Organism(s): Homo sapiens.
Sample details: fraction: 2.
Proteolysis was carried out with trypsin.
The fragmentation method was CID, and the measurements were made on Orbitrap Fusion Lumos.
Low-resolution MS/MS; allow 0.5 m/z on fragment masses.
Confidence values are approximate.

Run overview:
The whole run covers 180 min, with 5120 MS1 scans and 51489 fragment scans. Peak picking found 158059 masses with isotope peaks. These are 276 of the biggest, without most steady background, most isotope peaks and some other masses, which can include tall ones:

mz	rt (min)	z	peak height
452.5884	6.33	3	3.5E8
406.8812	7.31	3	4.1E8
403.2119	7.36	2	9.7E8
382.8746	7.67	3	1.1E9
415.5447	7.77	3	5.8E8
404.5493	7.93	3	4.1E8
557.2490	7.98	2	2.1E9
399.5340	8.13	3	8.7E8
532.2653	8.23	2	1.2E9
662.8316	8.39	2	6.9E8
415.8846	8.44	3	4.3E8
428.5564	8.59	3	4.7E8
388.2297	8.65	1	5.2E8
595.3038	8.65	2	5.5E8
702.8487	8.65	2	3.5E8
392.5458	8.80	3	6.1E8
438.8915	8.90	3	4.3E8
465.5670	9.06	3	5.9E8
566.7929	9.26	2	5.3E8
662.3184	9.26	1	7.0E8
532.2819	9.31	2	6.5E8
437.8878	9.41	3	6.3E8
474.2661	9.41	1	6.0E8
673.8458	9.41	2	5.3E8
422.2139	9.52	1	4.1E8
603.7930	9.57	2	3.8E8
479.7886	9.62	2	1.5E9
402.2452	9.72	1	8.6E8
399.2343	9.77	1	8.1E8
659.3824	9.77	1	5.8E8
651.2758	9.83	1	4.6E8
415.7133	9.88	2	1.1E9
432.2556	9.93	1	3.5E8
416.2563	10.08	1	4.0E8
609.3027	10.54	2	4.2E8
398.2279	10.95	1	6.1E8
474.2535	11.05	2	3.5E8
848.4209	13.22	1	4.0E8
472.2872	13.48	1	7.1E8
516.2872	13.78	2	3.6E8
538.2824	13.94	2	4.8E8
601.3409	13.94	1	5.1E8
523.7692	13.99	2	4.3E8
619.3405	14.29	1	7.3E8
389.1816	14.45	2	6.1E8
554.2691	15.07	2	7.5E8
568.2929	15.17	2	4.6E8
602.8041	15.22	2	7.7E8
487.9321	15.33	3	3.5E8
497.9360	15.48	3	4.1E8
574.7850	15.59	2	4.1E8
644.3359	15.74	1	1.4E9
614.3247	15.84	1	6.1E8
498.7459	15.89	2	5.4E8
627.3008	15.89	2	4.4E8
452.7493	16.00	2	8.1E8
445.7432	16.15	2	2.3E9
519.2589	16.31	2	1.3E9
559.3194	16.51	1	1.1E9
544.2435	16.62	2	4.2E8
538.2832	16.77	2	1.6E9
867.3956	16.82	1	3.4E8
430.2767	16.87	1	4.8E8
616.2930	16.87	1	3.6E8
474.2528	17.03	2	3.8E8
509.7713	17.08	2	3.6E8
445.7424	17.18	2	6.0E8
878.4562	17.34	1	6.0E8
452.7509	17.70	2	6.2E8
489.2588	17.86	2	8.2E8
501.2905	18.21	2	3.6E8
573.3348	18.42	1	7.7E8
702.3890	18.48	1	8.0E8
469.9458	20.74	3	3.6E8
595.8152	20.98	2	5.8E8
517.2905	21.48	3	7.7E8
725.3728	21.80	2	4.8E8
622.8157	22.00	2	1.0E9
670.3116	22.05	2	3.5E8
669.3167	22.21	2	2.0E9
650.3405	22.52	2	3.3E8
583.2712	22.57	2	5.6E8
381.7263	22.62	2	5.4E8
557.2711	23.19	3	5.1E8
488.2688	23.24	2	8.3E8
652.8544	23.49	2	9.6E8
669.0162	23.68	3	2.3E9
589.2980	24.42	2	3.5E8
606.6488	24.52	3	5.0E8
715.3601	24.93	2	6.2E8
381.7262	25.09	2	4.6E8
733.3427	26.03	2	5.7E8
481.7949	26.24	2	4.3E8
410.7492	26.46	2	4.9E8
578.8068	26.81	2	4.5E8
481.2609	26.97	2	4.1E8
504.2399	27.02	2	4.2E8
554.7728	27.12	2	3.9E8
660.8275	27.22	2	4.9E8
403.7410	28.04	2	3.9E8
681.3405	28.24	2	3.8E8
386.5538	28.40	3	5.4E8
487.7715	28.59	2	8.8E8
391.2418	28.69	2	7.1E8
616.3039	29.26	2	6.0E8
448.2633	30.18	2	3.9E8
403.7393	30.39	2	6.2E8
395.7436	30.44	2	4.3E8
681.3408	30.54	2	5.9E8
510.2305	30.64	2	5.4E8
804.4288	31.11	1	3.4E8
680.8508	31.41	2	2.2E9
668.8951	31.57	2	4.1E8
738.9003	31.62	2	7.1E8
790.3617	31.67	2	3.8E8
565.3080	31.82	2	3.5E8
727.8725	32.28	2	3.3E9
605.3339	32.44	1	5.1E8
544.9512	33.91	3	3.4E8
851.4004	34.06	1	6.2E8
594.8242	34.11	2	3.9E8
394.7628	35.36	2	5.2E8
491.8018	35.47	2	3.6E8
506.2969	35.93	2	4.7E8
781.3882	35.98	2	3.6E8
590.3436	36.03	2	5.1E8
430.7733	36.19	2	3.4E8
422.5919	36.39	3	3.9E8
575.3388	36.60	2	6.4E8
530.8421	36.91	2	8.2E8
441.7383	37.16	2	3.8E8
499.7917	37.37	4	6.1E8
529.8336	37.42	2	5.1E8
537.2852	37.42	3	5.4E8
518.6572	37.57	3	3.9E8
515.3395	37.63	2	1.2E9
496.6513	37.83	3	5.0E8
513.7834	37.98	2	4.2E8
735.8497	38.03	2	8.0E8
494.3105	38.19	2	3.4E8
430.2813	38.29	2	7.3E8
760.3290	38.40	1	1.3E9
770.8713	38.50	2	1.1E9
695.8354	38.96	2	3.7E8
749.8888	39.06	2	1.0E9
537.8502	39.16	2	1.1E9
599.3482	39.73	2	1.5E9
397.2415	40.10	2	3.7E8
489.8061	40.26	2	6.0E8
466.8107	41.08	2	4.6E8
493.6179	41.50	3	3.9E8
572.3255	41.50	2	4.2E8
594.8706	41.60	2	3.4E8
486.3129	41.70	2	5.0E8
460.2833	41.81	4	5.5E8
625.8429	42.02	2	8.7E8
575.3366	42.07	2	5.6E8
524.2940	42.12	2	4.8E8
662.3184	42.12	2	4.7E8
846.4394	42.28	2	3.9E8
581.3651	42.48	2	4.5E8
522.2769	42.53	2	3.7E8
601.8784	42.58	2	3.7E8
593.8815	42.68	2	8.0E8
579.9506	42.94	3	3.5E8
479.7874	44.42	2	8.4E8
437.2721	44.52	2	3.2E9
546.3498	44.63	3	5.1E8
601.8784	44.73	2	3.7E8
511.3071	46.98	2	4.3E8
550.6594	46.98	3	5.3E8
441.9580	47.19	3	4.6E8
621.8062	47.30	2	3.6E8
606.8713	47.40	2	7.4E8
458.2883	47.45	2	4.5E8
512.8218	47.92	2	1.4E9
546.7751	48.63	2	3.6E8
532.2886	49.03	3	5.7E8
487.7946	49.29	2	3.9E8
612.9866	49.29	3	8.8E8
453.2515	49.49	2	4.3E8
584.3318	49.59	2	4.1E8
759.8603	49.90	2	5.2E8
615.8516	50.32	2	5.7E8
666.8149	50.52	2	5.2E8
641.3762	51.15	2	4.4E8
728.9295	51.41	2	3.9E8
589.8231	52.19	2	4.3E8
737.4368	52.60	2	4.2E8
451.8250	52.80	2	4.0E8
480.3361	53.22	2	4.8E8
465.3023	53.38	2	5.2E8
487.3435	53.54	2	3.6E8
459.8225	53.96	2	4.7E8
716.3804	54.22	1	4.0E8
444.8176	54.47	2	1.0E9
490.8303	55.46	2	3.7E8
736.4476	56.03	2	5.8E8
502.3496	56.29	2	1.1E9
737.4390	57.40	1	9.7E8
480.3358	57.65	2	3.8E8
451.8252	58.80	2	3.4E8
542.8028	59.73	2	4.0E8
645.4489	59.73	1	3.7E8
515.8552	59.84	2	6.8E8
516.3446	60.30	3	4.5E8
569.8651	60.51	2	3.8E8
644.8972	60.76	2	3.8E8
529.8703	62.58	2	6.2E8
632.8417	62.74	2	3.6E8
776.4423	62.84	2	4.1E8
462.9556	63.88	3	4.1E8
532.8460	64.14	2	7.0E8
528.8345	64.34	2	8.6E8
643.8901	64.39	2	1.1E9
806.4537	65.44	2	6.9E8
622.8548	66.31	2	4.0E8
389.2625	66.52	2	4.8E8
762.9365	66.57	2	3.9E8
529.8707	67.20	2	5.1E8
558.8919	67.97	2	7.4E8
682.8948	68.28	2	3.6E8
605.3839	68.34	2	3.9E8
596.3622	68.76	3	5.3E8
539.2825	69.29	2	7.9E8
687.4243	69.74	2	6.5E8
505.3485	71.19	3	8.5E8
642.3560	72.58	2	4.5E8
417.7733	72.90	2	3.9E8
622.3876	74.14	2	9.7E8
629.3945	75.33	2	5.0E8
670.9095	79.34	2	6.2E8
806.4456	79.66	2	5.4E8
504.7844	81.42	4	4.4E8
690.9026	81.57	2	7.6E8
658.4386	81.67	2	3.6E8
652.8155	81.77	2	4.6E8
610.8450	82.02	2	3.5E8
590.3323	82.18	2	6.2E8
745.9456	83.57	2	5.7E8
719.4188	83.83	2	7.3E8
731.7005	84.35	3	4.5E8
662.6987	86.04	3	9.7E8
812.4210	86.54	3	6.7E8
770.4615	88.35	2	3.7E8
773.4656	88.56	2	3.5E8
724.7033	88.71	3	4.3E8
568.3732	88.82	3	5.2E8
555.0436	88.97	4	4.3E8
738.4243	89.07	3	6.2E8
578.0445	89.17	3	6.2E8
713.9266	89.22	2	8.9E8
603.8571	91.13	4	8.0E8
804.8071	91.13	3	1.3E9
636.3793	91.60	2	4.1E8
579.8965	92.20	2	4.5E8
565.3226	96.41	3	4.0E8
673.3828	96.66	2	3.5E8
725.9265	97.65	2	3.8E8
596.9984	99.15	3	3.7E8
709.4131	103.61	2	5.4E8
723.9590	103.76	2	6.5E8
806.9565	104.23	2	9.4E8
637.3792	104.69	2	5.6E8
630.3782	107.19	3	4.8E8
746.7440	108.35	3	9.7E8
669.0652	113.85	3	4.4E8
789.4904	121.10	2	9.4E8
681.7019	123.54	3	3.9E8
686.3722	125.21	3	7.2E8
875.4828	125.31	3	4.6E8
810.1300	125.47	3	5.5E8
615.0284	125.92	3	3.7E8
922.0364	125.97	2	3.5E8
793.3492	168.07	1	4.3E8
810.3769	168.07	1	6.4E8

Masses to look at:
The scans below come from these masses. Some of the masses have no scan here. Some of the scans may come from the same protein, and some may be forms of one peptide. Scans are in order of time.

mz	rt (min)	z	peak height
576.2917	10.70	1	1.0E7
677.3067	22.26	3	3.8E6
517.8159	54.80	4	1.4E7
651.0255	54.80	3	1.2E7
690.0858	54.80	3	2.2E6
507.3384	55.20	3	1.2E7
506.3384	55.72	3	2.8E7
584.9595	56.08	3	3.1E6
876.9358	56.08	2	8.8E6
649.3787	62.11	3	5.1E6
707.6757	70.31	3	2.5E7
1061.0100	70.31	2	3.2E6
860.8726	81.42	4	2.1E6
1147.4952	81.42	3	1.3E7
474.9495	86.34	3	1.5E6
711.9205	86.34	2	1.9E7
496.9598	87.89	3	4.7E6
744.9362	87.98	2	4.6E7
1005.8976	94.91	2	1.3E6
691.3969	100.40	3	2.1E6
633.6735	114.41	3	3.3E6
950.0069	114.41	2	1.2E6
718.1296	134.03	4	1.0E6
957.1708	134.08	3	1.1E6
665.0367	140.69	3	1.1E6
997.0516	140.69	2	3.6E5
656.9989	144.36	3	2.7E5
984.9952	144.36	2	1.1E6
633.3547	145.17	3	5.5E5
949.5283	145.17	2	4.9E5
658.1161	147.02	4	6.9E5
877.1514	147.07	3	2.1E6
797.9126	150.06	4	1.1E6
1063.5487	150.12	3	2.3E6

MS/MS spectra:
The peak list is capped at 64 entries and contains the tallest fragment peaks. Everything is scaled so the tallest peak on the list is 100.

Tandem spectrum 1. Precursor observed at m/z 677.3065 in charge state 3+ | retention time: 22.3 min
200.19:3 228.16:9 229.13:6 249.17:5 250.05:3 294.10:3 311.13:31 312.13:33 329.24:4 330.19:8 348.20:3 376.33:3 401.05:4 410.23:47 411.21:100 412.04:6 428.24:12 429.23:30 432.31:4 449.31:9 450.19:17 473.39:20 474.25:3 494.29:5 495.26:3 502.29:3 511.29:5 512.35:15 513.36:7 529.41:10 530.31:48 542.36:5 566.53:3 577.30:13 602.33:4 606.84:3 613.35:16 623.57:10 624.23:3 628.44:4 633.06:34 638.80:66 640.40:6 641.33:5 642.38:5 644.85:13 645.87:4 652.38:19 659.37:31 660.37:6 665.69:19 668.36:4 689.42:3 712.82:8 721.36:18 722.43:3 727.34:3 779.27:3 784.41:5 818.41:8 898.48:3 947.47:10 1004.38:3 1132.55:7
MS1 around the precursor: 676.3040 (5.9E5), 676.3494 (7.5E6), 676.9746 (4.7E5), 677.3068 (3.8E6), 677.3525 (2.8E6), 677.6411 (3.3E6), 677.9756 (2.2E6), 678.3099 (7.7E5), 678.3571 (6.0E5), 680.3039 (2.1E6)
Proposed sequence: [+229.1629]-GDEASEEGQNGSS[+79.9663]PK[+229.1629], highly likely
From: Alpha-adducin (ADD1, P35611)
Ions assigned: y1 (376.33); y2 (473.39); y3 (640.40); y4 (727.34); y5 (784.41); y6 (898.48); y6++ (450.19); y9++ (606.84); b4 (602.33); b5 (689.42); b6 (818.41); b7 (947.47); b8 (1004.38); b9 (1132.55); b11++ (652.38); b10++ or y3-NH3 (623.57); precursor-H3PO4+++ (644.85)

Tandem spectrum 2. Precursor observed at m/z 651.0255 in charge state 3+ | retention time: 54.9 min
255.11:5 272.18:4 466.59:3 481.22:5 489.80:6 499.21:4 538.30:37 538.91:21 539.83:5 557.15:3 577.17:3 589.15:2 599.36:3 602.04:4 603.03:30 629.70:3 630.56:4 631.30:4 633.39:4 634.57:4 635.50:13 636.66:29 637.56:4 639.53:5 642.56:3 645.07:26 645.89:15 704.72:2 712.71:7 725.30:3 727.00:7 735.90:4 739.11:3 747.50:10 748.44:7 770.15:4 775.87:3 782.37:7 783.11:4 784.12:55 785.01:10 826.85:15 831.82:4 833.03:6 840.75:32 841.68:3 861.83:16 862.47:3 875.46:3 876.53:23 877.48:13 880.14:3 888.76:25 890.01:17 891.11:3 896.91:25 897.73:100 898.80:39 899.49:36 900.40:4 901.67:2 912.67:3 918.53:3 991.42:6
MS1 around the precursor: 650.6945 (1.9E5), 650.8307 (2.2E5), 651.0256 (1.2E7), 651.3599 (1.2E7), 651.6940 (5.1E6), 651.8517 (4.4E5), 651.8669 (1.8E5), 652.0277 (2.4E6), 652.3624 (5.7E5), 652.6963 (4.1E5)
Proposed sequence: [+229.1629]-GTSQK[+229.1629]DETFNLPR, almost certain
From: Guanylate-binding protein 1 (GBP1, P32455)
Ions assigned: y2 (272.18); y4 (499.21); y6 (747.50); y7 (876.53); y8 (991.42); y11++ (782.37); y12++ (833.03); b6++ (538.30); b7++ (603.03); b9++ (727.00); b10++ (784.12); b11++ (840.75); b12++ (888.76); precursor-H2O+++ (645.07); y7 isotope (877.48)

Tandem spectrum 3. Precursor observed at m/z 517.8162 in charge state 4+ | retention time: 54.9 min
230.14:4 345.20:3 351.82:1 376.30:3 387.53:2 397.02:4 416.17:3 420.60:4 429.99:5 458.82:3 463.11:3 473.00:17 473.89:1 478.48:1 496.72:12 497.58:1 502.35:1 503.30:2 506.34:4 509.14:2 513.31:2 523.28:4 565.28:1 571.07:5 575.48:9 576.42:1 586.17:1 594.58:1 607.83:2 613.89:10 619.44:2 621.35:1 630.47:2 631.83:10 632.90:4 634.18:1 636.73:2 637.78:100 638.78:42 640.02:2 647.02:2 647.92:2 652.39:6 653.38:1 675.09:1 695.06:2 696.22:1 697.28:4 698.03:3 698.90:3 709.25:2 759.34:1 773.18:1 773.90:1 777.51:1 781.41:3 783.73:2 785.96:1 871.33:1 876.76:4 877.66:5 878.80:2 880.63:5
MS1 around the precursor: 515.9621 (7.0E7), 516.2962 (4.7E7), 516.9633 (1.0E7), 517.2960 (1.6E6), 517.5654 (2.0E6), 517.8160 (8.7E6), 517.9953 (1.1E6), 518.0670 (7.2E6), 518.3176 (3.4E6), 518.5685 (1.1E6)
Proposed sequence: [+229.1629]-DK[+229.1629]EK[+229.1629]VEEFK[+229.1629], almost certain
From: Structural maintenance of chromosomes protein 4 (SMC4, Q9NTJ3)
Ions assigned: y1 (376.30); y2 (523.28); y3 (652.39); y4 (781.41); y5 (880.63); y6++ (619.44); y8+++ (575.48); b1 (345.20); b6+++ (473.00); y2-NH3 (506.34); y3 isotope (653.38)

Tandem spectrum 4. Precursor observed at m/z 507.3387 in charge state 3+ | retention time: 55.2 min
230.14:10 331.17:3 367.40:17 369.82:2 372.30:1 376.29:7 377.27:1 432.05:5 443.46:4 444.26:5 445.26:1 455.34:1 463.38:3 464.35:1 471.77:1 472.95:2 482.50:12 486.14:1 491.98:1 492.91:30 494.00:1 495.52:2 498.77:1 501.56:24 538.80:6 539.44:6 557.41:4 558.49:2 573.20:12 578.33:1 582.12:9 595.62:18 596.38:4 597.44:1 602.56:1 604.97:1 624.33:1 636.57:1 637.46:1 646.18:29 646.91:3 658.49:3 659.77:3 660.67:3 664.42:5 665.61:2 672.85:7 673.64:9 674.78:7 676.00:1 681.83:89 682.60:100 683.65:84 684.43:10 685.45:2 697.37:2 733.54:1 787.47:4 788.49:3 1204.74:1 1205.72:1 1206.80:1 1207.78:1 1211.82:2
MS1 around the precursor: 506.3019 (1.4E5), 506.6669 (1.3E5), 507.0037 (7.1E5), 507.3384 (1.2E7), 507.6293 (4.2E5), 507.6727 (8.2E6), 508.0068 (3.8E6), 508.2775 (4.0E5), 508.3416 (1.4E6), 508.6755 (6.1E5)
Proposed sequence: [+229.1629]-TLLTEK[+229.1629]K[+229.1629], almost certain
From: General transcription factor 3C polypeptide 6 (GTF3C6, Q969F1)
Ions assigned: y1 (376.29); y2++ (367.40); y3++ (432.05); y4++ (482.50); y5++ (538.80); y6++ (595.62); b1 (331.17); b2 (444.26); b3 (557.41); b4 (658.49); b5 (787.47); b6++ (573.20); precursor-H2O+++ (501.56); y1 isotope (377.27); b2 isotope (445.26); b3 isotope (558.49); b5 isotope (788.49)

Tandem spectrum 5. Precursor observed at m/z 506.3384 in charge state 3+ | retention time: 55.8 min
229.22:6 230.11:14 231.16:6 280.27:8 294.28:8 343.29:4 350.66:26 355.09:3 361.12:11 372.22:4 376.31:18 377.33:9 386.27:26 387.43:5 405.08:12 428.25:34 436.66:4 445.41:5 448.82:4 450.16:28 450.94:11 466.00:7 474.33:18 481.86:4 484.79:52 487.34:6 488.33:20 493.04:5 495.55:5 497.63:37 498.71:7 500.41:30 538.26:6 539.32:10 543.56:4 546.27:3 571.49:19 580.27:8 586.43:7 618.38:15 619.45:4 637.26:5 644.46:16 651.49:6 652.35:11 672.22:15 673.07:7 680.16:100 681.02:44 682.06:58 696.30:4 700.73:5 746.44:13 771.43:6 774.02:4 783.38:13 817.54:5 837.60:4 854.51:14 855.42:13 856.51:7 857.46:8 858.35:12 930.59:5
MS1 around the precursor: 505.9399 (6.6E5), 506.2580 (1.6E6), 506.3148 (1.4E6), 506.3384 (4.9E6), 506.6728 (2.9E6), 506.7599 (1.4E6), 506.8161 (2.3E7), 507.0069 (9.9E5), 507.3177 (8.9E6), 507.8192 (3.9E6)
Proposed sequence: [+229.1629]-K[+229.1629]LAQLEK[+229.1629], highly likely
From: Guanylate-binding protein 1 (GBP1, P32455) (or a close relative)
Ions assigned: y1 (376.31); y3 (618.38); y4 (746.44); y5 (817.54); y6 (930.59); y6++ (466.00); b2++ (350.66); b3 (771.43); b3++ (386.27); b4++ (450.16); b6++ (571.49); y2-H2O (487.34); y2-NH3 (488.33); precursor-H2O+++ (500.41); y3 isotope (619.45)

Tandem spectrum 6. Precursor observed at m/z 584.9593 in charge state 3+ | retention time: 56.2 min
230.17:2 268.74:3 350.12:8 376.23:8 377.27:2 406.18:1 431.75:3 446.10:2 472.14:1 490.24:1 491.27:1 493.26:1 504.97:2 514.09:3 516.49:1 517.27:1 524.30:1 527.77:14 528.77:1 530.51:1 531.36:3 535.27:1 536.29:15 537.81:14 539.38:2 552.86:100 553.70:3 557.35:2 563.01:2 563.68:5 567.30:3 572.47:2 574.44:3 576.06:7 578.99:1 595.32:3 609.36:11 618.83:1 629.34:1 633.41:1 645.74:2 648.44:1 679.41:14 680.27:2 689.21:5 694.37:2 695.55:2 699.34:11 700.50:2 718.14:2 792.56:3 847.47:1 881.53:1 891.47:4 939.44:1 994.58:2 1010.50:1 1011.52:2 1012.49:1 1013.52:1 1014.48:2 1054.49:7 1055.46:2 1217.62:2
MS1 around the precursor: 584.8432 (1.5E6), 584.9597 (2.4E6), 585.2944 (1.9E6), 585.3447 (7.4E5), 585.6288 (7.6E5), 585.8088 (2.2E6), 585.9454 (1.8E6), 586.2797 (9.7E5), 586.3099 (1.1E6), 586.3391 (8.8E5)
Proposed sequence: [+229.1629]-SAAGYPDYYC[+57.0215]K[+229.1629], almost certain
From: Chromodomain-helicase-DNA-binding protein 1 (CHD1, O14646)
Ions assigned: y1 (376.23); y2 (536.29); y2++ (268.74); y3 (699.34); y3++ (350.12); y4++ (431.75); y6++ (537.81); b5 (679.41); b7 (891.47); b8 (1054.49); b8++ (527.77); b9 (1217.62); b9++ (609.36); b10++ (689.21); y1 isotope (377.27); b5 isotope (680.27); y3 isotope (700.50); b8 isotope (1055.46)

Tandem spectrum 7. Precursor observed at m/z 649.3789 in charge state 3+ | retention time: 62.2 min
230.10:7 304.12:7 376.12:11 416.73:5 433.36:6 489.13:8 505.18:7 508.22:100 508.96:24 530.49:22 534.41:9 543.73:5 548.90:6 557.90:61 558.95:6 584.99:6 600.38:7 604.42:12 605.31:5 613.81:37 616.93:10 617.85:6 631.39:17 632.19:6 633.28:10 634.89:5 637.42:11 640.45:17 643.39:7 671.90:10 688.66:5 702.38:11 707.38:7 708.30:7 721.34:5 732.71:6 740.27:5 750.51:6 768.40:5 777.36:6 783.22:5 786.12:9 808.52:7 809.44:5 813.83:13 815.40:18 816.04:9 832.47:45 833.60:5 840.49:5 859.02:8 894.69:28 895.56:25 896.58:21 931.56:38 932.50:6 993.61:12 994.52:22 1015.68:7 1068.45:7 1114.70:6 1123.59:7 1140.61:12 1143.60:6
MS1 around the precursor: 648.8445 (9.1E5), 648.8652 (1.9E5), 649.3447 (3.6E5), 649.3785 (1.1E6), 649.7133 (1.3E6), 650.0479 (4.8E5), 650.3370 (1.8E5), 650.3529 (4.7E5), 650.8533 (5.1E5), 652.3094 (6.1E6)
Proposed sequence: [+229.1629]-SPEK[+229.1629]DVPMVEK[+229.1629], almost certain
From: AP-3 complex subunit delta-1 (AP3D1, O14617)
Ions assigned: y1 (376.12); y2 (505.18); y3 (604.42); y5 (832.47); y5++ (416.73); y6 (931.56); y8++ (702.38); b5 (1015.68); b5++ (508.22); b6 (1114.70); b6++ (557.90); b8++ (671.90); b9++ (721.34); b10++ (786.12); y10++ or y5-NH3 (815.40); y3 isotope (605.31); y5 isotope (833.60); y6 isotope (932.50)

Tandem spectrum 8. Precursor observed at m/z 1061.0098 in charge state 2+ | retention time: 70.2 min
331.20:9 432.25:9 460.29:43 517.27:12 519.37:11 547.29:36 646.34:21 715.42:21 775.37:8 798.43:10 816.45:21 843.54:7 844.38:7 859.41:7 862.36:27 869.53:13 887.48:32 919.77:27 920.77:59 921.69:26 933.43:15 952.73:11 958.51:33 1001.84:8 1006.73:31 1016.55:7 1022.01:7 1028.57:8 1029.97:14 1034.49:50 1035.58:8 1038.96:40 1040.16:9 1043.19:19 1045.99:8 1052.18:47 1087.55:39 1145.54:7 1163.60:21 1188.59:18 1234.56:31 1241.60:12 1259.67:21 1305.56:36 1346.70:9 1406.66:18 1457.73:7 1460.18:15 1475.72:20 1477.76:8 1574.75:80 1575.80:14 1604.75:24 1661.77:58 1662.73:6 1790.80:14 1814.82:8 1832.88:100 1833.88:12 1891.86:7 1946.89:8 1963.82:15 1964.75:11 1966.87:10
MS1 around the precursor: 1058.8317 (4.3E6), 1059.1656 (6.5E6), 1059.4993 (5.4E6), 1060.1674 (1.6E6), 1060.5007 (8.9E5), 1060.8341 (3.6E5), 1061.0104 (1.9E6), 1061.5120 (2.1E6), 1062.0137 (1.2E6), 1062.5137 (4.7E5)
Proposed sequence: [+229.1629]-TESPATAAETASEELDNR, almost certain
From: Structural maintenance of chromosomes protein 4 (SMC4, Q9NTJ3)
Ions assigned: y4 (517.27); y5 (646.34); y6 (775.37); y7 (862.36); y8 (933.43); y9 (1034.49); y10 (1163.60); y11 (1234.56); y12 (1305.56); y13 (1406.66); y14 (1477.76); y15 (1574.75); y16 (1661.77); y17 (1790.80); b1 (331.20); b2 (460.29); b3 (547.29); b5 (715.42); b6 (816.45); b7 (887.48); b8 (958.51); b9 (1087.55); b10 (1188.59); b11 (1259.67); b12 (1346.70); b13 (1475.72); b14 (1604.75); b16 (1832.88); b17 (1946.89); y7-H2O (844.38); y9-H2O (1016.55); y10-H2O (1145.54); b6-H2O (798.43); b7-H2O (869.53); b11-H2O (1241.60); b13-H2O (1457.73); b16-H2O (1814.82); a2 (432.25); a3 (519.37); a7 (859.41); precursor-H2O++ (1052.18); y9 isotope (1035.58); y15 isotope (1575.80); y16 isotope (1662.73); b16 isotope (1833.88)

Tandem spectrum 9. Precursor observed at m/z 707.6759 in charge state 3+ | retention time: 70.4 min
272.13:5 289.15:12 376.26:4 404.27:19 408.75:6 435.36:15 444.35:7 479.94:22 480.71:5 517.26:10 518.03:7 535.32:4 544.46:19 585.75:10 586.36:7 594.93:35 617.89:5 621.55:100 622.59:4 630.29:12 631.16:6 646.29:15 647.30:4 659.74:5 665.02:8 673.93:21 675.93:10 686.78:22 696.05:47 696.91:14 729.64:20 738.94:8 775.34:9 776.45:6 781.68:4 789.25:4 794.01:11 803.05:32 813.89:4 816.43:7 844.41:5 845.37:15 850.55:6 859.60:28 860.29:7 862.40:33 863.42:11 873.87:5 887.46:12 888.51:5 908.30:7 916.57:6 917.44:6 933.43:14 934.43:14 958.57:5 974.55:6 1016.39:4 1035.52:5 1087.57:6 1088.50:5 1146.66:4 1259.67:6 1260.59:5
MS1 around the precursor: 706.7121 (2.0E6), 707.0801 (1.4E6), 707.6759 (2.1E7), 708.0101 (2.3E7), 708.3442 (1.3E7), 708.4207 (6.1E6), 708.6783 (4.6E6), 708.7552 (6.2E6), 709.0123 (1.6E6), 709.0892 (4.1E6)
Same neutral mass as scan 8, in a different charge state and at about the same time. The peaks in common include scan 8's b8, b9, b11, y4, y5, y6, y7 and y8.
Proposed sequence: [+229.1629]-TESPATAAETASEELDNR, almost certain
From: Structural maintenance of chromosomes protein 4 (SMC4, Q9NTJ3)
Ions assigned: y2 (289.15); y3 (404.27); y4 (517.26); y5 (646.29); y6 (775.34); y7 (862.40); y8 (933.43); y11++ (617.89); b6 (816.43); b7 (887.46); b8 (958.57); b8++ (479.94); b9 (1087.57); b9++ (544.46); b10++ (594.93); b11 (1259.67); b11++ (630.29); b12++ (673.93); b14++ (803.05); b15++ (859.60); y2-NH3 (272.13); y7-H2O (844.41); y7-NH3 (845.37); b9-H2O++ (535.32); b10-H2O++ (585.75); b11-H2O++ (621.55); b13-H2O++ (729.64); b14-H2O++ (794.01); b15-H2O++ (850.55); y5 isotope (647.30); y6 isotope (776.45); y7 isotope (863.42); b7 isotope (888.51); b9 isotope (1088.50); b11 isotope (1260.59)

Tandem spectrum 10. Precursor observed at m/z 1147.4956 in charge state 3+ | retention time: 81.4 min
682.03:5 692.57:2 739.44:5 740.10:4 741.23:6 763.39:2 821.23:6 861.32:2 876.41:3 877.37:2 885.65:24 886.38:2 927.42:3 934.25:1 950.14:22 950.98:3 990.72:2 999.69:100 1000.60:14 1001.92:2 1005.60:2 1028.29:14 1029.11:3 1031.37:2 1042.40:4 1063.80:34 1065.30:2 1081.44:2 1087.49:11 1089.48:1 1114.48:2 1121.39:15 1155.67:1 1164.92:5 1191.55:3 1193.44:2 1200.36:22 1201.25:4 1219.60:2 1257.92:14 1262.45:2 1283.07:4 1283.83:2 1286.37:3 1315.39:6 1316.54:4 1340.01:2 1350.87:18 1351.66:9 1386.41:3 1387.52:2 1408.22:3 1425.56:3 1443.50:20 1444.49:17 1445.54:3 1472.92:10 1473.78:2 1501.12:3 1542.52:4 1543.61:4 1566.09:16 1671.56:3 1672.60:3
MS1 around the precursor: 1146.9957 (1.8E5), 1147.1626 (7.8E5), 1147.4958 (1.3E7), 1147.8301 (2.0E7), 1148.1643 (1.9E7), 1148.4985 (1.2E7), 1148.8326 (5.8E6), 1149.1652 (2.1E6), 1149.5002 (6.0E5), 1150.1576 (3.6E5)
Proposed sequence: [+229.1629]-EDM[+15.9949]AALEK[+229.1629]DYEEVGADSADGEDEGEEY, almost certain
From: Tubulin alpha-1C chain (TUBA1C, Q9BQE3)
Ions assigned: y6 (741.23); y8 (927.42); y9 (1042.40); y11 (1200.36); y12 (1315.39); y13 (1386.41); y14 (1443.50); y15 (1542.52); y16 (1671.56); y21++ (1283.07); b6 (876.41); b8++ (682.03); b9++ (739.44); b11++ (885.65); b12++ (950.14); b13++ (999.69); b14++ (1028.29); b15++ (1063.80); b16++ (1121.39); b19++ (1257.92); b21++ (1350.87); b22++ (1408.22); b23++ (1472.92); b24++ (1501.12); b25++ (1566.09); b6 isotope (877.37); y11 isotope (1201.25); y12 isotope (1316.54); y13 isotope (1387.52); y14 isotope (1444.49); y15 isotope (1543.61); y16 isotope (1672.60)

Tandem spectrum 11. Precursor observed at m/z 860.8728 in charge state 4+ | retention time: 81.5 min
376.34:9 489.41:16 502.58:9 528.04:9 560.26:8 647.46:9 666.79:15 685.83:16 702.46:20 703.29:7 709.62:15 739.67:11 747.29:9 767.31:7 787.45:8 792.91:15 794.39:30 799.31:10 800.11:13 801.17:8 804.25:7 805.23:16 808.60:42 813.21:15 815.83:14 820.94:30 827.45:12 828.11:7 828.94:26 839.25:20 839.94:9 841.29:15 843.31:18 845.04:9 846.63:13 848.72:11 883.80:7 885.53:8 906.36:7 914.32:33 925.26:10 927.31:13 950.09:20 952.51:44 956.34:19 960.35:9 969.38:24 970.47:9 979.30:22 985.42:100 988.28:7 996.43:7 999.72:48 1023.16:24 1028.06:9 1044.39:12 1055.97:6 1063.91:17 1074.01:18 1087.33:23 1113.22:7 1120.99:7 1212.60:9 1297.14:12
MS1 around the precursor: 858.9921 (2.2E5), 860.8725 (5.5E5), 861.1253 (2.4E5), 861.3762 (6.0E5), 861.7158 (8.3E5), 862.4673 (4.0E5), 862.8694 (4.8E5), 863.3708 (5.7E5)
Same neutral mass as scan 10, in a different charge state and at about the same time. The peaks in common include scan 10's b9++, b11++, b12++, b13++, b14++, b15++, b16++ and y8.
Proposed sequence: [+229.1629]-EDM[+15.9949]AALEK[+229.1629]DYEEVGADSADGEDEGEEY, highly likely
From: Tubulin alpha-1C chain (TUBA1C, Q9BQE3)
Ions assigned: y8 (927.31); y10 (1113.22); b9++ (739.67); b10++ (820.94); b11++ (885.53); b12++ (950.09); b13++ (999.72); b14++ (1028.06); b15++ (1063.91); b16++ (1120.99)

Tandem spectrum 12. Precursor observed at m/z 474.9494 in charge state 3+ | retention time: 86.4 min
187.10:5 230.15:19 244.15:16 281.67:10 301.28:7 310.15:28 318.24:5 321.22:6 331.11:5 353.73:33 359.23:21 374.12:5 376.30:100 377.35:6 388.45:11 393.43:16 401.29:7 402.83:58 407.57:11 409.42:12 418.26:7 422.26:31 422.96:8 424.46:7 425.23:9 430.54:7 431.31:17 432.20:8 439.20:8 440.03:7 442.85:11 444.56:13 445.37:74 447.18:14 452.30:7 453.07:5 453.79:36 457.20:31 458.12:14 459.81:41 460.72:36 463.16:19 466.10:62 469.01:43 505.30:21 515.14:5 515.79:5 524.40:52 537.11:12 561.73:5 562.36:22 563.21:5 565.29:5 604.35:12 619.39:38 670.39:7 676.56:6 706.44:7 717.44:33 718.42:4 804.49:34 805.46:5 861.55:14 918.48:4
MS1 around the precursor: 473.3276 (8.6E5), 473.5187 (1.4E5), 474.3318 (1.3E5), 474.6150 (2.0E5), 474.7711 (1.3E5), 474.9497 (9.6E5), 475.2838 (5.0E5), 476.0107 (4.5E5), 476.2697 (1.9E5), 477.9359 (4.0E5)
Proposed sequence: [+229.1629]-IFNLSGGEK[+229.1629], almost certain
From: Structural maintenance of chromosomes protein 4 (SMC4, Q9NTJ3)
Ions assigned: y1 (376.30); y2 (505.30); y3 (562.36); y3++ (281.67); y4 (619.39); y4++ (310.15); y5 (706.44); y5++ (353.73); b3 (604.35); b4 (717.44); b5 (804.49); b5++ (402.83); b6 (861.55); b6++ (431.31); b7 (918.48); b7++ (459.81); b8++ (524.40); y6-H2O++ (401.29); b6-H2O++ (422.26); b4++ or y1-NH3 (359.23); precursor-H2O+++ (469.01); y1 isotope (377.35); y3 isotope (563.21); b4 isotope (718.42); b5 isotope (805.46)

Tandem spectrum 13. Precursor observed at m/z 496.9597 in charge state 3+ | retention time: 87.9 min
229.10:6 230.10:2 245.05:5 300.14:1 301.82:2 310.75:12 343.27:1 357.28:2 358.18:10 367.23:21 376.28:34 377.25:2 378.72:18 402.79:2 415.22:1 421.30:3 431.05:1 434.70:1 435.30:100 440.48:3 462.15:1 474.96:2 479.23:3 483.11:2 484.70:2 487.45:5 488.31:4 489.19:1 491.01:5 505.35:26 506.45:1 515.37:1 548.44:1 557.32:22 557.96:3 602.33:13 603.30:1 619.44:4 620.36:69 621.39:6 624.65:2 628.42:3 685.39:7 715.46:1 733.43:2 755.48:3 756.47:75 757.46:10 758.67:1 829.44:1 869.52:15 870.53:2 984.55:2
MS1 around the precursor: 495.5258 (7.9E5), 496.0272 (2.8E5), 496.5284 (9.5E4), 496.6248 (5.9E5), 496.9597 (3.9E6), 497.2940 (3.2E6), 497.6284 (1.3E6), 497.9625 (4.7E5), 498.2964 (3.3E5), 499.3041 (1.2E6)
Proposed sequence: [+229.1629]-LGDLGAIDEK[+229.1629], almost certain
From: Structural maintenance of chromosomes protein 4 (SMC4, Q9NTJ3)
Ions assigned: y1 (376.28); y2 (505.35); y3 (620.36); y3++ (310.75); y4 (733.43); y4++ (367.23); y5++ (402.79); b4 (628.42); b5 (685.39); b6 (756.47); b6++ (378.72); b7 (869.52); b7++ (435.30); b8 (984.55); b9++ (557.32); y3-H2O (602.33); y1-H2O or y4-H2O++ (358.18); precursor-H2O+++ (491.01); y1 isotope (377.25); y2 isotope (506.45); y3-H2O isotope (603.30); y3 isotope (621.39); b6 isotope (757.46); b7 isotope (870.53)

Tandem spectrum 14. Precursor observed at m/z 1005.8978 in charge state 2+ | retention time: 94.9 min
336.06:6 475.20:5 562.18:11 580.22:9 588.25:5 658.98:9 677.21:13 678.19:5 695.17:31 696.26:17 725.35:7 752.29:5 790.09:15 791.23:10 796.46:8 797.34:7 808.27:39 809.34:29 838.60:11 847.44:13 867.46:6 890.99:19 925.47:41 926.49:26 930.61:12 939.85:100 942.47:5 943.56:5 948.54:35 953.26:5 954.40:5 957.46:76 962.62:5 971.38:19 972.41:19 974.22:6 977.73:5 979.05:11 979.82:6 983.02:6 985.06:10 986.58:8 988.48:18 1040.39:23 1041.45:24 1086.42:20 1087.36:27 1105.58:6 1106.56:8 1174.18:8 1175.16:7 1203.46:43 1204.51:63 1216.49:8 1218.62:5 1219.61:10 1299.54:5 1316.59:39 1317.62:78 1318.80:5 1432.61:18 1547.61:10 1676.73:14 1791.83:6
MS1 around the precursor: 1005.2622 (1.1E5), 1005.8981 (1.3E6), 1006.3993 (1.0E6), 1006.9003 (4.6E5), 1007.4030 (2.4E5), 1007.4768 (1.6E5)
Proposed sequence: [+229.1629]-TLS[+79.9663]NAEDYLDDEDSD, more likely than not or [+229.1629]-T[+79.9663]LSNAEDYLDDEDSD, less likely
The peaks do not settle the modification site.
From: Osteoclast-stimulating factor 1 (OSTF1, Q92882)
Ions assigned for the leading candidate: y3 (336.06); y5 (580.22); y6 (695.17); y7 (808.27); y8 (971.38); y9 (1086.42); b4 (725.35); b5 (796.46); b6 (925.47); b7 (1040.39); b8 (1203.46); b9 (1316.59); y5-H2O (562.18); y6-H2O (677.21); y8-H2O (953.26); b7-H3PO4 (942.47); b8-H3PO4 (1105.58); b9-H3PO4 (1218.62); b9-NH3 (1299.54); y6 isotope (696.26); b6 isotope (926.49)

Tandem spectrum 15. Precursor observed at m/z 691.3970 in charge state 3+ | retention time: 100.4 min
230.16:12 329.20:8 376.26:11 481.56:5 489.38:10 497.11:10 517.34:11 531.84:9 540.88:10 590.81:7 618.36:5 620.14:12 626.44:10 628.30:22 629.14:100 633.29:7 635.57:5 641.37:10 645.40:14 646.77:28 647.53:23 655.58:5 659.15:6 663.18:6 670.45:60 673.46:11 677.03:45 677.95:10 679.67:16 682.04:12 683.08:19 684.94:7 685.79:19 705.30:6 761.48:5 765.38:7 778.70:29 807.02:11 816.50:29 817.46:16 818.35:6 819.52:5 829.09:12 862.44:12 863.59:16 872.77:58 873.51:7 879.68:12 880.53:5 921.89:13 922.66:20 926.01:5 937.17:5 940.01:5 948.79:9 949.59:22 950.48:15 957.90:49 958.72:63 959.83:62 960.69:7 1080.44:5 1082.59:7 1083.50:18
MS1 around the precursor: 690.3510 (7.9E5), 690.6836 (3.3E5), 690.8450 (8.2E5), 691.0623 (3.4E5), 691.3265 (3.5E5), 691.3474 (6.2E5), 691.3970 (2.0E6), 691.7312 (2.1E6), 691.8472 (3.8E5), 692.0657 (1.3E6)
Proposed sequence: [+229.1629]-VSTPSDYTLSFLK[+229.1629]R, almost certain
From: Menin (MEN1, O00255)
Ions assigned: y3 (645.40); y5 (879.68); y6++ (497.11); y8++ (629.14); y11++ (778.70); y12++ (829.09); y13++ (872.77); b1 (329.20); b3 (517.34); b6 (816.50); b8 (1080.44); b8++ (540.88); b13++ (949.59); y8-H2O++ (620.14); b8-H2O++ (531.84); a3 (489.38); a5 (673.46); precursor-H2O+++ (685.79); b6 isotope (817.46); y5 isotope (880.53)

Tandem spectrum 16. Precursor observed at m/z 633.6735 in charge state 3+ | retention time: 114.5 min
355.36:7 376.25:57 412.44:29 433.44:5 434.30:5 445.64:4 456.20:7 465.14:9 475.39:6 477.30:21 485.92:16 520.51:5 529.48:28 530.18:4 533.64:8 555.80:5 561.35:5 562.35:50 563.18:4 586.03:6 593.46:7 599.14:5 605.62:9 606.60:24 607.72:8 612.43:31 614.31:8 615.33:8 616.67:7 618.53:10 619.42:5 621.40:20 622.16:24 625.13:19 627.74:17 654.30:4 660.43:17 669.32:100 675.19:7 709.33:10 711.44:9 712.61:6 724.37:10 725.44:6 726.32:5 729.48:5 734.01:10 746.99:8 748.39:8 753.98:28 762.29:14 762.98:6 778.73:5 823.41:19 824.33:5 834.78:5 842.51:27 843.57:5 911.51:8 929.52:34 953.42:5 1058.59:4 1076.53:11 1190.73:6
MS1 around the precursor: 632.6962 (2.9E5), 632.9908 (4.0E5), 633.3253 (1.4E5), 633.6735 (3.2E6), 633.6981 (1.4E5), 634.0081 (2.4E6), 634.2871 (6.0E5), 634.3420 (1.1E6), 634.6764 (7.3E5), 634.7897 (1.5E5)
Proposed sequence: [+229.1629]-IDPSSLSFNM[+15.9949]WK[+229.1629], almost certain
From: Isoform 1 of Scavenger receptor class B member 1 (SCARB1, Q8WTV0-2) (or a close relative)
Ions assigned: y1 (376.25); y2 (562.35); y3 (709.33); y3++ (355.36); y4 (823.41); y4++ (412.44); y5++ (485.92); y6++ (529.48); y7++ (586.03); b5 (729.48); b6 (842.51); b7 (929.52); b7++ (465.14); b8 (1076.53); b9 (1190.73); b10++ (669.32); b11++ (762.29); y5-NH3 (953.42); b5-H2O (711.44); b7-H2O (911.51); b7-H2O++ (456.20); b8-H2O (1058.59); b10-H2O++ (660.43); a4 (614.31); precursor-H2O+++ (627.74); y2 isotope (563.18); y4 isotope (824.33); b6 isotope (843.57)

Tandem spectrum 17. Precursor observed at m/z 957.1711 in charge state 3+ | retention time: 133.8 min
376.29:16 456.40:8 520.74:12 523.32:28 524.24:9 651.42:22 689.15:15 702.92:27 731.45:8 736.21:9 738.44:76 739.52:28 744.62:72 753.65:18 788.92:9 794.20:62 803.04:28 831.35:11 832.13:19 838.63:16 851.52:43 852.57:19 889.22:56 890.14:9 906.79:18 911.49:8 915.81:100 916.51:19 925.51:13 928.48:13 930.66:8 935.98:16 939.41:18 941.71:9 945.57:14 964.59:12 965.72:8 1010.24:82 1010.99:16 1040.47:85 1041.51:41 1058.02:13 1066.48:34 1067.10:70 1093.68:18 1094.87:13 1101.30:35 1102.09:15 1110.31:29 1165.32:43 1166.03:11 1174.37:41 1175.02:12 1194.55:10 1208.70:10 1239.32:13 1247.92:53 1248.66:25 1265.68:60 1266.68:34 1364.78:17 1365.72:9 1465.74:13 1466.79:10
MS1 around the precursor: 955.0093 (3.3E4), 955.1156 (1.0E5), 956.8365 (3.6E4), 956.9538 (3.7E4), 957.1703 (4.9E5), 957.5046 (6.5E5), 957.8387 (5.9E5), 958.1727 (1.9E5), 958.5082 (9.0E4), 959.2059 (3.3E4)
Proposed sequence: [+229.1629]-AETHENEPGPLTVGDELLSQFK[+229.1629], almost certain
From: Chromodomain-helicase-DNA-binding protein 1 (CHD1, O14646)
Ions assigned: y1 (376.29); y2 (523.32); y3 (651.42); y4 (738.44); y5 (851.52); y6 (964.59); y7 (1093.68); y8 (1208.70); y9 (1265.68); y10 (1364.78); y11 (1465.74); y13++ (838.63); y15++ (915.81); b6 (911.49); b6++ (456.40); b7 (1040.47); b7++ (520.74); b9 (1194.55); b11++ (702.92); b12++ (753.65); b13++ (803.04); b14++ (831.35); b15++ (889.22); b17++ (1010.24); b18++ (1066.48); b19++ (1110.31); b20++ (1174.37); b21++ (1247.92); y9-NH3 (1248.66); b20-H2O++ (1165.32); y18++ or b19-H2O++ (1101.30); y2 isotope (524.24); y4 isotope (739.52); y5 isotope (852.57); y6 isotope (965.72); b7 isotope (1041.51); y7 isotope (1094.87); y9 isotope (1266.68); y10 isotope (1365.72); y11 isotope (1466.79)

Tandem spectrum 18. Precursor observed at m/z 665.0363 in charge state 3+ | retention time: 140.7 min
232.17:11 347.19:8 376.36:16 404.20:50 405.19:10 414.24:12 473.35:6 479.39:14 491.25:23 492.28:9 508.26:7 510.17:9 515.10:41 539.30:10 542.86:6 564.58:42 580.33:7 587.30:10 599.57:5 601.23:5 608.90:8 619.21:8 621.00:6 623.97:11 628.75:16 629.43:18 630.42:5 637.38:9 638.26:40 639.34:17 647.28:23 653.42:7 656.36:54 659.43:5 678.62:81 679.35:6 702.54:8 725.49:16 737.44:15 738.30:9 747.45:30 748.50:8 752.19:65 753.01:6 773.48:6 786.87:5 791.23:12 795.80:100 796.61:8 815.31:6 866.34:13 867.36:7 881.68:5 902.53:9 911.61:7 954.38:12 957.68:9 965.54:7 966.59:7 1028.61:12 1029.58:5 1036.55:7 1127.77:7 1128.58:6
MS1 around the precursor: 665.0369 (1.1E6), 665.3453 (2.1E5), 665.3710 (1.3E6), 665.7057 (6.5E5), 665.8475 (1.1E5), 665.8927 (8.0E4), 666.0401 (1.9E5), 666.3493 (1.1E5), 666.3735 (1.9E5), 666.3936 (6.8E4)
Proposed sequence: [+229.1629]-YLLQPIAVEVFSGDGR, almost certain
From: WD repeat and FYVE domain-containing protein 3 (WDFY3, Q8IZQ1)
Ions assigned: y2 (232.17); y3 (347.19); y4 (404.20); y5 (491.25); y6 (638.26); y7 (737.44); y8 (866.34); y9 (965.54); y10 (1036.55); y12++ (623.97); b4 (747.45); b6 (957.68); b6++ (479.39); b7 (1028.61); b7++ (515.10); b8 (1127.77); b8++ (564.58); b9++ (628.75); b10++ (678.62); b11++ (752.19); b12++ (795.80); b14++ (881.68); y4 isotope (405.19); y5 isotope (492.28); y6 isotope (639.34); y7 isotope (738.30); b4 isotope (748.50); y8 isotope (867.36); b7 isotope (1029.58)

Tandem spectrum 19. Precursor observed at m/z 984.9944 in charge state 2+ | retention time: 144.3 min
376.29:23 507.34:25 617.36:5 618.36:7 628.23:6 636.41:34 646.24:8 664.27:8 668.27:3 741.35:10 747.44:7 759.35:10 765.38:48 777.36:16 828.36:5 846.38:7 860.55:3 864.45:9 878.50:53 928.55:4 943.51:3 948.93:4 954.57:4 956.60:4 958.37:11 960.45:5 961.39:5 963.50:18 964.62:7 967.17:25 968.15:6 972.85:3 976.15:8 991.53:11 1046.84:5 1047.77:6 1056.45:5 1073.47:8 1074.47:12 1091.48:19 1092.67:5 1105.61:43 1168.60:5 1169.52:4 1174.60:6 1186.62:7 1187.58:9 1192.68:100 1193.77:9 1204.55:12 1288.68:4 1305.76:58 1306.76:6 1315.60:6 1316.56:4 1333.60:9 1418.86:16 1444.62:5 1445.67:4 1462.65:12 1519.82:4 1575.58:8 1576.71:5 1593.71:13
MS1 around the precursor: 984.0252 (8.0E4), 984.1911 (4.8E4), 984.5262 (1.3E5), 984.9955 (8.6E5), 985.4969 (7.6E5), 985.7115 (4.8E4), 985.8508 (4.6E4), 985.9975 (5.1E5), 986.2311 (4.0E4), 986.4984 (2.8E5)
Proposed sequence: C[+57.0215]SDSTLLSNLLEEMK[+229.1629], almost certain
From: AP-3 complex subunit delta-1 (AP3D1, O14617)
Ions assigned: y1 (376.29); y2 (507.34); y3 (636.41); y4 (765.38); y5 (878.50); y6 (991.53); y7 (1105.61); y8 (1192.68); y9 (1305.76); y10 (1418.86); y11 (1519.82); b6 (664.27); b7 (777.36); b8 (864.45); b10 (1091.48); b11 (1204.55); b12 (1333.60); b13 (1462.65); b14 (1593.71); y3-H2O (618.36); y4-H2O (747.44); y5-H2O (860.55); y8-H2O (1174.60); y9-NH3 (1288.68); b6-H2O (646.24); b7-H2O (759.35); b8-H2O (846.38); b9-H2O (960.45); b10-H2O (1073.47); b10-NH3 (1074.47); b11-H2O (1186.62); b11-NH3 (1187.58); b12-H2O (1315.60); b13-H2O (1444.62); precursor-H2O++ (976.15); b10 isotope (1092.67); y8 isotope (1193.77); y9 isotope (1306.76)

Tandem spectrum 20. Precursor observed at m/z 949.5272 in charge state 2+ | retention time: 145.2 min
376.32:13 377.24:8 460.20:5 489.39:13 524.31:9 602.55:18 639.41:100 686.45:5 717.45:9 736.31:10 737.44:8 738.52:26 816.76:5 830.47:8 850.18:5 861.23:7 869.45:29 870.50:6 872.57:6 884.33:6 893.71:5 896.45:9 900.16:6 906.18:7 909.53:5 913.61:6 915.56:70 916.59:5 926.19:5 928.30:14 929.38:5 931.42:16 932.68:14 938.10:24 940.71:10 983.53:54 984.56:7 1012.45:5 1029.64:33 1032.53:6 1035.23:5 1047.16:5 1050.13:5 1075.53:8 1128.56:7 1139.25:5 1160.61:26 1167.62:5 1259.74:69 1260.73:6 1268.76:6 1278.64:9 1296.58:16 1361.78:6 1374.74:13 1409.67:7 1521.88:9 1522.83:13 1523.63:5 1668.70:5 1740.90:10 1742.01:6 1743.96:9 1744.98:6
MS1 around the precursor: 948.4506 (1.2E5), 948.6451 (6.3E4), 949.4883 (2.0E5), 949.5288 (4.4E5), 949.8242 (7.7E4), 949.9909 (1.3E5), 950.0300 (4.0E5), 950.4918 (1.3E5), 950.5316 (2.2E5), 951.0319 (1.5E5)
Proposed sequence: [+229.1629]-FFDVMNPSEILK[+229.1629], almost certain
From: Isoform 1 of Scavenger receptor class B member 1 (SCARB1, Q8WTV0-2) (or a close relative)
Ions assigned: y1 (376.32); y2 (489.39); y3 (602.55); y6 (915.56); y7 (1029.64); y8 (1160.61); y9 (1259.74); y10 (1374.74); y11 (1521.88); b1 (377.24); b2 (524.31); b3 (639.41); b4 (738.52); b5 (869.45); b6 (983.53); b8 (1167.62); b9 (1296.58); b10 (1409.67); b11 (1522.83); b9-H2O (1278.64); precursor-H2O++ (940.71); b5 isotope (870.50); y6 isotope (916.59); b6 isotope (984.56); y9 isotope (1260.73); b11 isotope (1523.63)

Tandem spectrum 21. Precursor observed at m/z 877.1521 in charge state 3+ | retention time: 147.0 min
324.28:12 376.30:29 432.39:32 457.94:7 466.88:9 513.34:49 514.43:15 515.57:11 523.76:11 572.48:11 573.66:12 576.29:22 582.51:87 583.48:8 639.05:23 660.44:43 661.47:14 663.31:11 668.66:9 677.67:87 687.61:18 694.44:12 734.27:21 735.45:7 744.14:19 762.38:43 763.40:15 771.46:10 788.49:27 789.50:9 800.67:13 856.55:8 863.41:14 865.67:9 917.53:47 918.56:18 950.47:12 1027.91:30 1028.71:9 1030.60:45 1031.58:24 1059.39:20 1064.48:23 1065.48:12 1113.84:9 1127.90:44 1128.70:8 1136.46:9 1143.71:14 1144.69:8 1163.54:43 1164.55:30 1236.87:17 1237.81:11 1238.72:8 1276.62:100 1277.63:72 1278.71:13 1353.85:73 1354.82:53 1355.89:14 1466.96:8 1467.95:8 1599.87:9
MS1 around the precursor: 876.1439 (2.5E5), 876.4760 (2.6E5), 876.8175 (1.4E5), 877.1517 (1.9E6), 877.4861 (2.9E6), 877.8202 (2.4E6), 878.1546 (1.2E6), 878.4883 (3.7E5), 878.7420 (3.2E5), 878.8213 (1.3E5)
Proposed sequence: [+229.1629]-AC[+57.0215]DSVTSNVLPLLLEQFHK[+229.1629], almost certain
From: MMS19 nucleotide excision repair protein homolog (MMS19, Q96T76)
Ions assigned: y1 (376.30); y2 (513.34); y3 (660.44); y4 (788.49); y5 (917.53); y6 (1030.60); y7 (1143.71); y7++ (572.48); y9 (1353.85); y9++ (677.67); y10 (1466.96); y10++ (734.27); y16++ (1027.91); b3 (576.29); b4 (663.31); b5 (762.38); b6 (863.41); b6++ (432.39); b7 (950.47); b8 (1064.48); b9 (1163.54); b9++ (582.51); b10 (1276.62); b10++ (639.05); b11++ (687.61); b12++ (744.14); b13 (1599.87); b13++ (800.67); b17++ (1059.39); b18++ (1127.90); y4-NH3 (771.46); y9-H2O++ (668.66); y2 isotope (514.43); y3 isotope (661.47); b5 isotope (763.40); y4 isotope (789.50); y5 isotope (918.56); y6 isotope (1031.58); b8 isotope (1065.48); y7 isotope (1144.69); b9 isotope (1164.55); b10 isotope (1277.63); y9 isotope (1354.82); y10 isotope (1467.95)

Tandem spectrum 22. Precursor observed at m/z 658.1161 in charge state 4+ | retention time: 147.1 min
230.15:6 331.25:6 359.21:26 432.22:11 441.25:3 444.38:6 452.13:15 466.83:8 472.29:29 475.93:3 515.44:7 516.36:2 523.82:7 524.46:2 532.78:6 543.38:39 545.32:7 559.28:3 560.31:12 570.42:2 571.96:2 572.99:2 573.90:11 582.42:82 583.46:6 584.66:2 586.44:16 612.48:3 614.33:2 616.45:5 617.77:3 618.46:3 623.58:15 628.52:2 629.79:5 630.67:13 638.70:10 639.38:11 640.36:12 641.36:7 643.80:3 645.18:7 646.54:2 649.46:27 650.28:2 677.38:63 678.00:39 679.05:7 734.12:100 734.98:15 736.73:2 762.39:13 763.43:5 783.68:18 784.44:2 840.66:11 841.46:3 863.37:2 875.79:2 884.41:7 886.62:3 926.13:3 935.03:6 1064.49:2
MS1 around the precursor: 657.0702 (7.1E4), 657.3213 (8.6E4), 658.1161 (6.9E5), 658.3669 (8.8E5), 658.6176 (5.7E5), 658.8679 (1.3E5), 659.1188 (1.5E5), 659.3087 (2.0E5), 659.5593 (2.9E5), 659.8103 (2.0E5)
The same neutral mass as scan 21, in a different charge state and at about the same time. Shared peaks include scan 21's b5, b6, b6++, b8, b9++, b10++, y9++ and y10++.
Proposed sequence: [+229.1629]-AC[+57.0215]DSVTSNVLPLLLEQFHK[+229.1629], almost certain
From: MMS19 nucleotide excision repair protein homolog (MMS19, Q96T76)
Ions assigned: y9++ (677.38); y9+++ (452.13); y10++ (734.12); y11++ (783.68); y12++ (840.66); y14+++ (623.58); b5 (762.39); b6 (863.37); b6++ (432.22); b8 (1064.49); b9++ (582.42); b10++ (638.70); y1-NH3 (359.21); b5 isotope (763.43)

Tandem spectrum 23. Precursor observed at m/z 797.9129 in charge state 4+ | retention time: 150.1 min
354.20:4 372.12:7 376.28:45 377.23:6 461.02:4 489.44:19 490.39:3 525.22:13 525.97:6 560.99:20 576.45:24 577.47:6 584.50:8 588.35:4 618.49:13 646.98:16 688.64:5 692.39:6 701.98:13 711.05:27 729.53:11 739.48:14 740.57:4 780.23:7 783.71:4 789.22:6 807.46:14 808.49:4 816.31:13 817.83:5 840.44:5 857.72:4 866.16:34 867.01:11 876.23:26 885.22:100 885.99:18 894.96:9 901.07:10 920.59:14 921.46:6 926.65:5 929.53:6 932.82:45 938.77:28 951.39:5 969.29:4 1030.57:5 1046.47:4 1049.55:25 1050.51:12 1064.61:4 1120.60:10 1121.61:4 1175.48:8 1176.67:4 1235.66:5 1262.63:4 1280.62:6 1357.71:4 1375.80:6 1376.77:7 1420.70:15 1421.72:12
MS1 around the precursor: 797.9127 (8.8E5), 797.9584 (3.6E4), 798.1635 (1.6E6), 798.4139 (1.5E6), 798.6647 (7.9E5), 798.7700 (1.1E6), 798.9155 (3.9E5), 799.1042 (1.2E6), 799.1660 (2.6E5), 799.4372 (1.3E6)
Proposed sequence: [+229.1629]-DFSLDLEADGQPLTPDEYLTYSLK[+229.1629], almost certain
From: Guanylate-binding protein 1 (GBP1, P32455)
Ions assigned: y1 (376.28); y2 (489.44); y3 (576.45); y4 (739.48); y5 (840.44); y10++ (729.53); y13++ (885.22); b4 (692.39); b5 (807.46); b6 (920.59); b7 (1049.55); b8 (1120.60); b8++ (560.99); b9 (1235.66); b9++ (618.49); b10++ (646.98); b11 (1420.70); b11++ (711.05); b13++ (816.31); b14++ (866.16); b19++ (1175.48); y13-H2O++ (876.23); y1 isotope (377.23); y2 isotope (490.39); y3 isotope (577.47); y4 isotope (740.57); b5 isotope (808.49); b6 isotope (921.46); b7 isotope (1050.51); b8 isotope (1121.61); b11 isotope (1421.72)

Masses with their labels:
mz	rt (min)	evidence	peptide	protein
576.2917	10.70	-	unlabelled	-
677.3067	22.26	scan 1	[+229.1629]-GDEASEEGQNGSS[+79.9663]PK[+229.1629]	ADD1
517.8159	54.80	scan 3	[+229.1629]-DK[+229.1629]EK[+229.1629]VEEFK[+229.1629]	SMC4
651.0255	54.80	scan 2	[+229.1629]-GTSQK[+229.1629]DETFNLPR	GBP1
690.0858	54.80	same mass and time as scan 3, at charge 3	[+229.1629]-DK[+229.1629]EK[+229.1629]VEEFK[+229.1629]	SMC4
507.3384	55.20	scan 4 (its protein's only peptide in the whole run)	[+229.1629]-TLLTEK[+229.1629]K[+229.1629]	GTF3C6 (rests on one peptide)
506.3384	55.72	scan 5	[+229.1629]-K[+229.1629]LAQLEK[+229.1629]	GBP1 (or a close relative)
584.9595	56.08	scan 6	[+229.1629]-SAAGYPDYYC[+57.0215]K[+229.1629]	CHD1
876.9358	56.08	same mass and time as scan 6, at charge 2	[+229.1629]-SAAGYPDYYC[+57.0215]K[+229.1629]	CHD1
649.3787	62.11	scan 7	[+229.1629]-SPEK[+229.1629]DVPMVEK[+229.1629]	AP3D1
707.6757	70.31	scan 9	[+229.1629]-TESPATAAETASEELDNR	SMC4
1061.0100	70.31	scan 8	[+229.1629]-TESPATAAETASEELDNR	SMC4
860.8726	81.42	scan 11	[+229.1629]-EDM[+15.9949]AALEK[+229.1629]DYEEVGADSADGEDEGEEY	TUBA1C
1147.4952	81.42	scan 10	[+229.1629]-EDM[+15.9949]AALEK[+229.1629]DYEEVGADSADGEDEGEEY	TUBA1C
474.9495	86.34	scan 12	[+229.1629]-IFNLSGGEK[+229.1629]	SMC4
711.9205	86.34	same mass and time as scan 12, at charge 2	[+229.1629]-IFNLSGGEK[+229.1629]	SMC4
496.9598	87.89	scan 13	[+229.1629]-LGDLGAIDEK[+229.1629]	SMC4
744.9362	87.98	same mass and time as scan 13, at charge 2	[+229.1629]-LGDLGAIDEK[+229.1629]	SMC4
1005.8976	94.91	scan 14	[+229.1629]-TLS[+79.9663]NAEDYLDDEDSD (site uncertain)	OSTF1
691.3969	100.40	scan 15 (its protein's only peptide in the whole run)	[+229.1629]-VSTPSDYTLSFLK[+229.1629]R	MEN1 (rests on one peptide)
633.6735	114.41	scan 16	[+229.1629]-IDPSSLSFNM[+15.9949]WK[+229.1629]	SCARB1 (or a close relative)
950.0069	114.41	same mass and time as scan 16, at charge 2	[+229.1629]-IDPSSLSFNM[+15.9949]WK[+229.1629]	SCARB1 (or a close relative)
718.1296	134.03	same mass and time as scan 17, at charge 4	[+229.1629]-AETHENEPGPLTVGDELLSQFK[+229.1629]	CHD1
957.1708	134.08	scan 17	[+229.1629]-AETHENEPGPLTVGDELLSQFK[+229.1629]	CHD1
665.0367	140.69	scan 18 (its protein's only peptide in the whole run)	[+229.1629]-YLLQPIAVEVFSGDGR	WDFY3 (rests on one peptide)
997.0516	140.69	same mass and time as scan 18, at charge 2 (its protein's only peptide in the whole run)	[+229.1629]-YLLQPIAVEVFSGDGR	WDFY3 (rests on one peptide)
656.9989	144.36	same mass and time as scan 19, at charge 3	C[+57.0215]SDSTLLSNLLEEMK[+229.1629]	AP3D1
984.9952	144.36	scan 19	C[+57.0215]SDSTLLSNLLEEMK[+229.1629]	AP3D1
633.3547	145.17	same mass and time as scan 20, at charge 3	[+229.1629]-FFDVMNPSEILK[+229.1629]	SCARB1 (or a close relative)
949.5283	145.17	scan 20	[+229.1629]-FFDVMNPSEILK[+229.1629]	SCARB1 (or a close relative)
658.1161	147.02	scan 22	[+229.1629]-AC[+57.0215]DSVTSNVLPLLLEQFHK[+229.1629]	MMS19
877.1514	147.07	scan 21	[+229.1629]-AC[+57.0215]DSVTSNVLPLLLEQFHK[+229.1629]	MMS19
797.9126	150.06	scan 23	[+229.1629]-DFSLDLEADGQPLTPDEYLTYSLK[+229.1629]	GBP1
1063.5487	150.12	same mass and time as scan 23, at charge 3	[+229.1629]-DFSLDLEADGQPLTPDEYLTYSLK[+229.1629]	GBP1

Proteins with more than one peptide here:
- Scans 2, 5 and 23: 3 peptides of Guanylate-binding protein 1 (GBP1, P32455). These scans cover residues 184-207, 211-223 and 246-252 of its 592 residues. 1 of the peptides could also come from a close relative.
- Scans 3, 8, 9, 12 and 13: 4 peptides of Structural maintenance of chromosomes protein 4 (SMC4, Q9NTJ3). These scans cover residues 39-56, 421-429, 619-628 and 1188-1196 of its 1288 residues.
- Scans 6 and 17: 2 peptides of Chromodomain-helicase-DNA-binding protein 1 (CHD1, O14646). These scans cover residues 402-412 and 999-1020 of its 1710 residues.
- Scans 7 and 19: 2 peptides of AP-3 complex subunit delta-1 (AP3D1, O14617). These scans cover residues 829-839 and 1133-1147 of its 1153 residues.
- Scans 16 and 20: 2 peptides of Isoform 1 of Scavenger receptor class B member 1 (SCARB1, Q8WTV0-2). These scans cover residues 46-57 and 69-80 of its 509 residues. Each could also come from a close relative.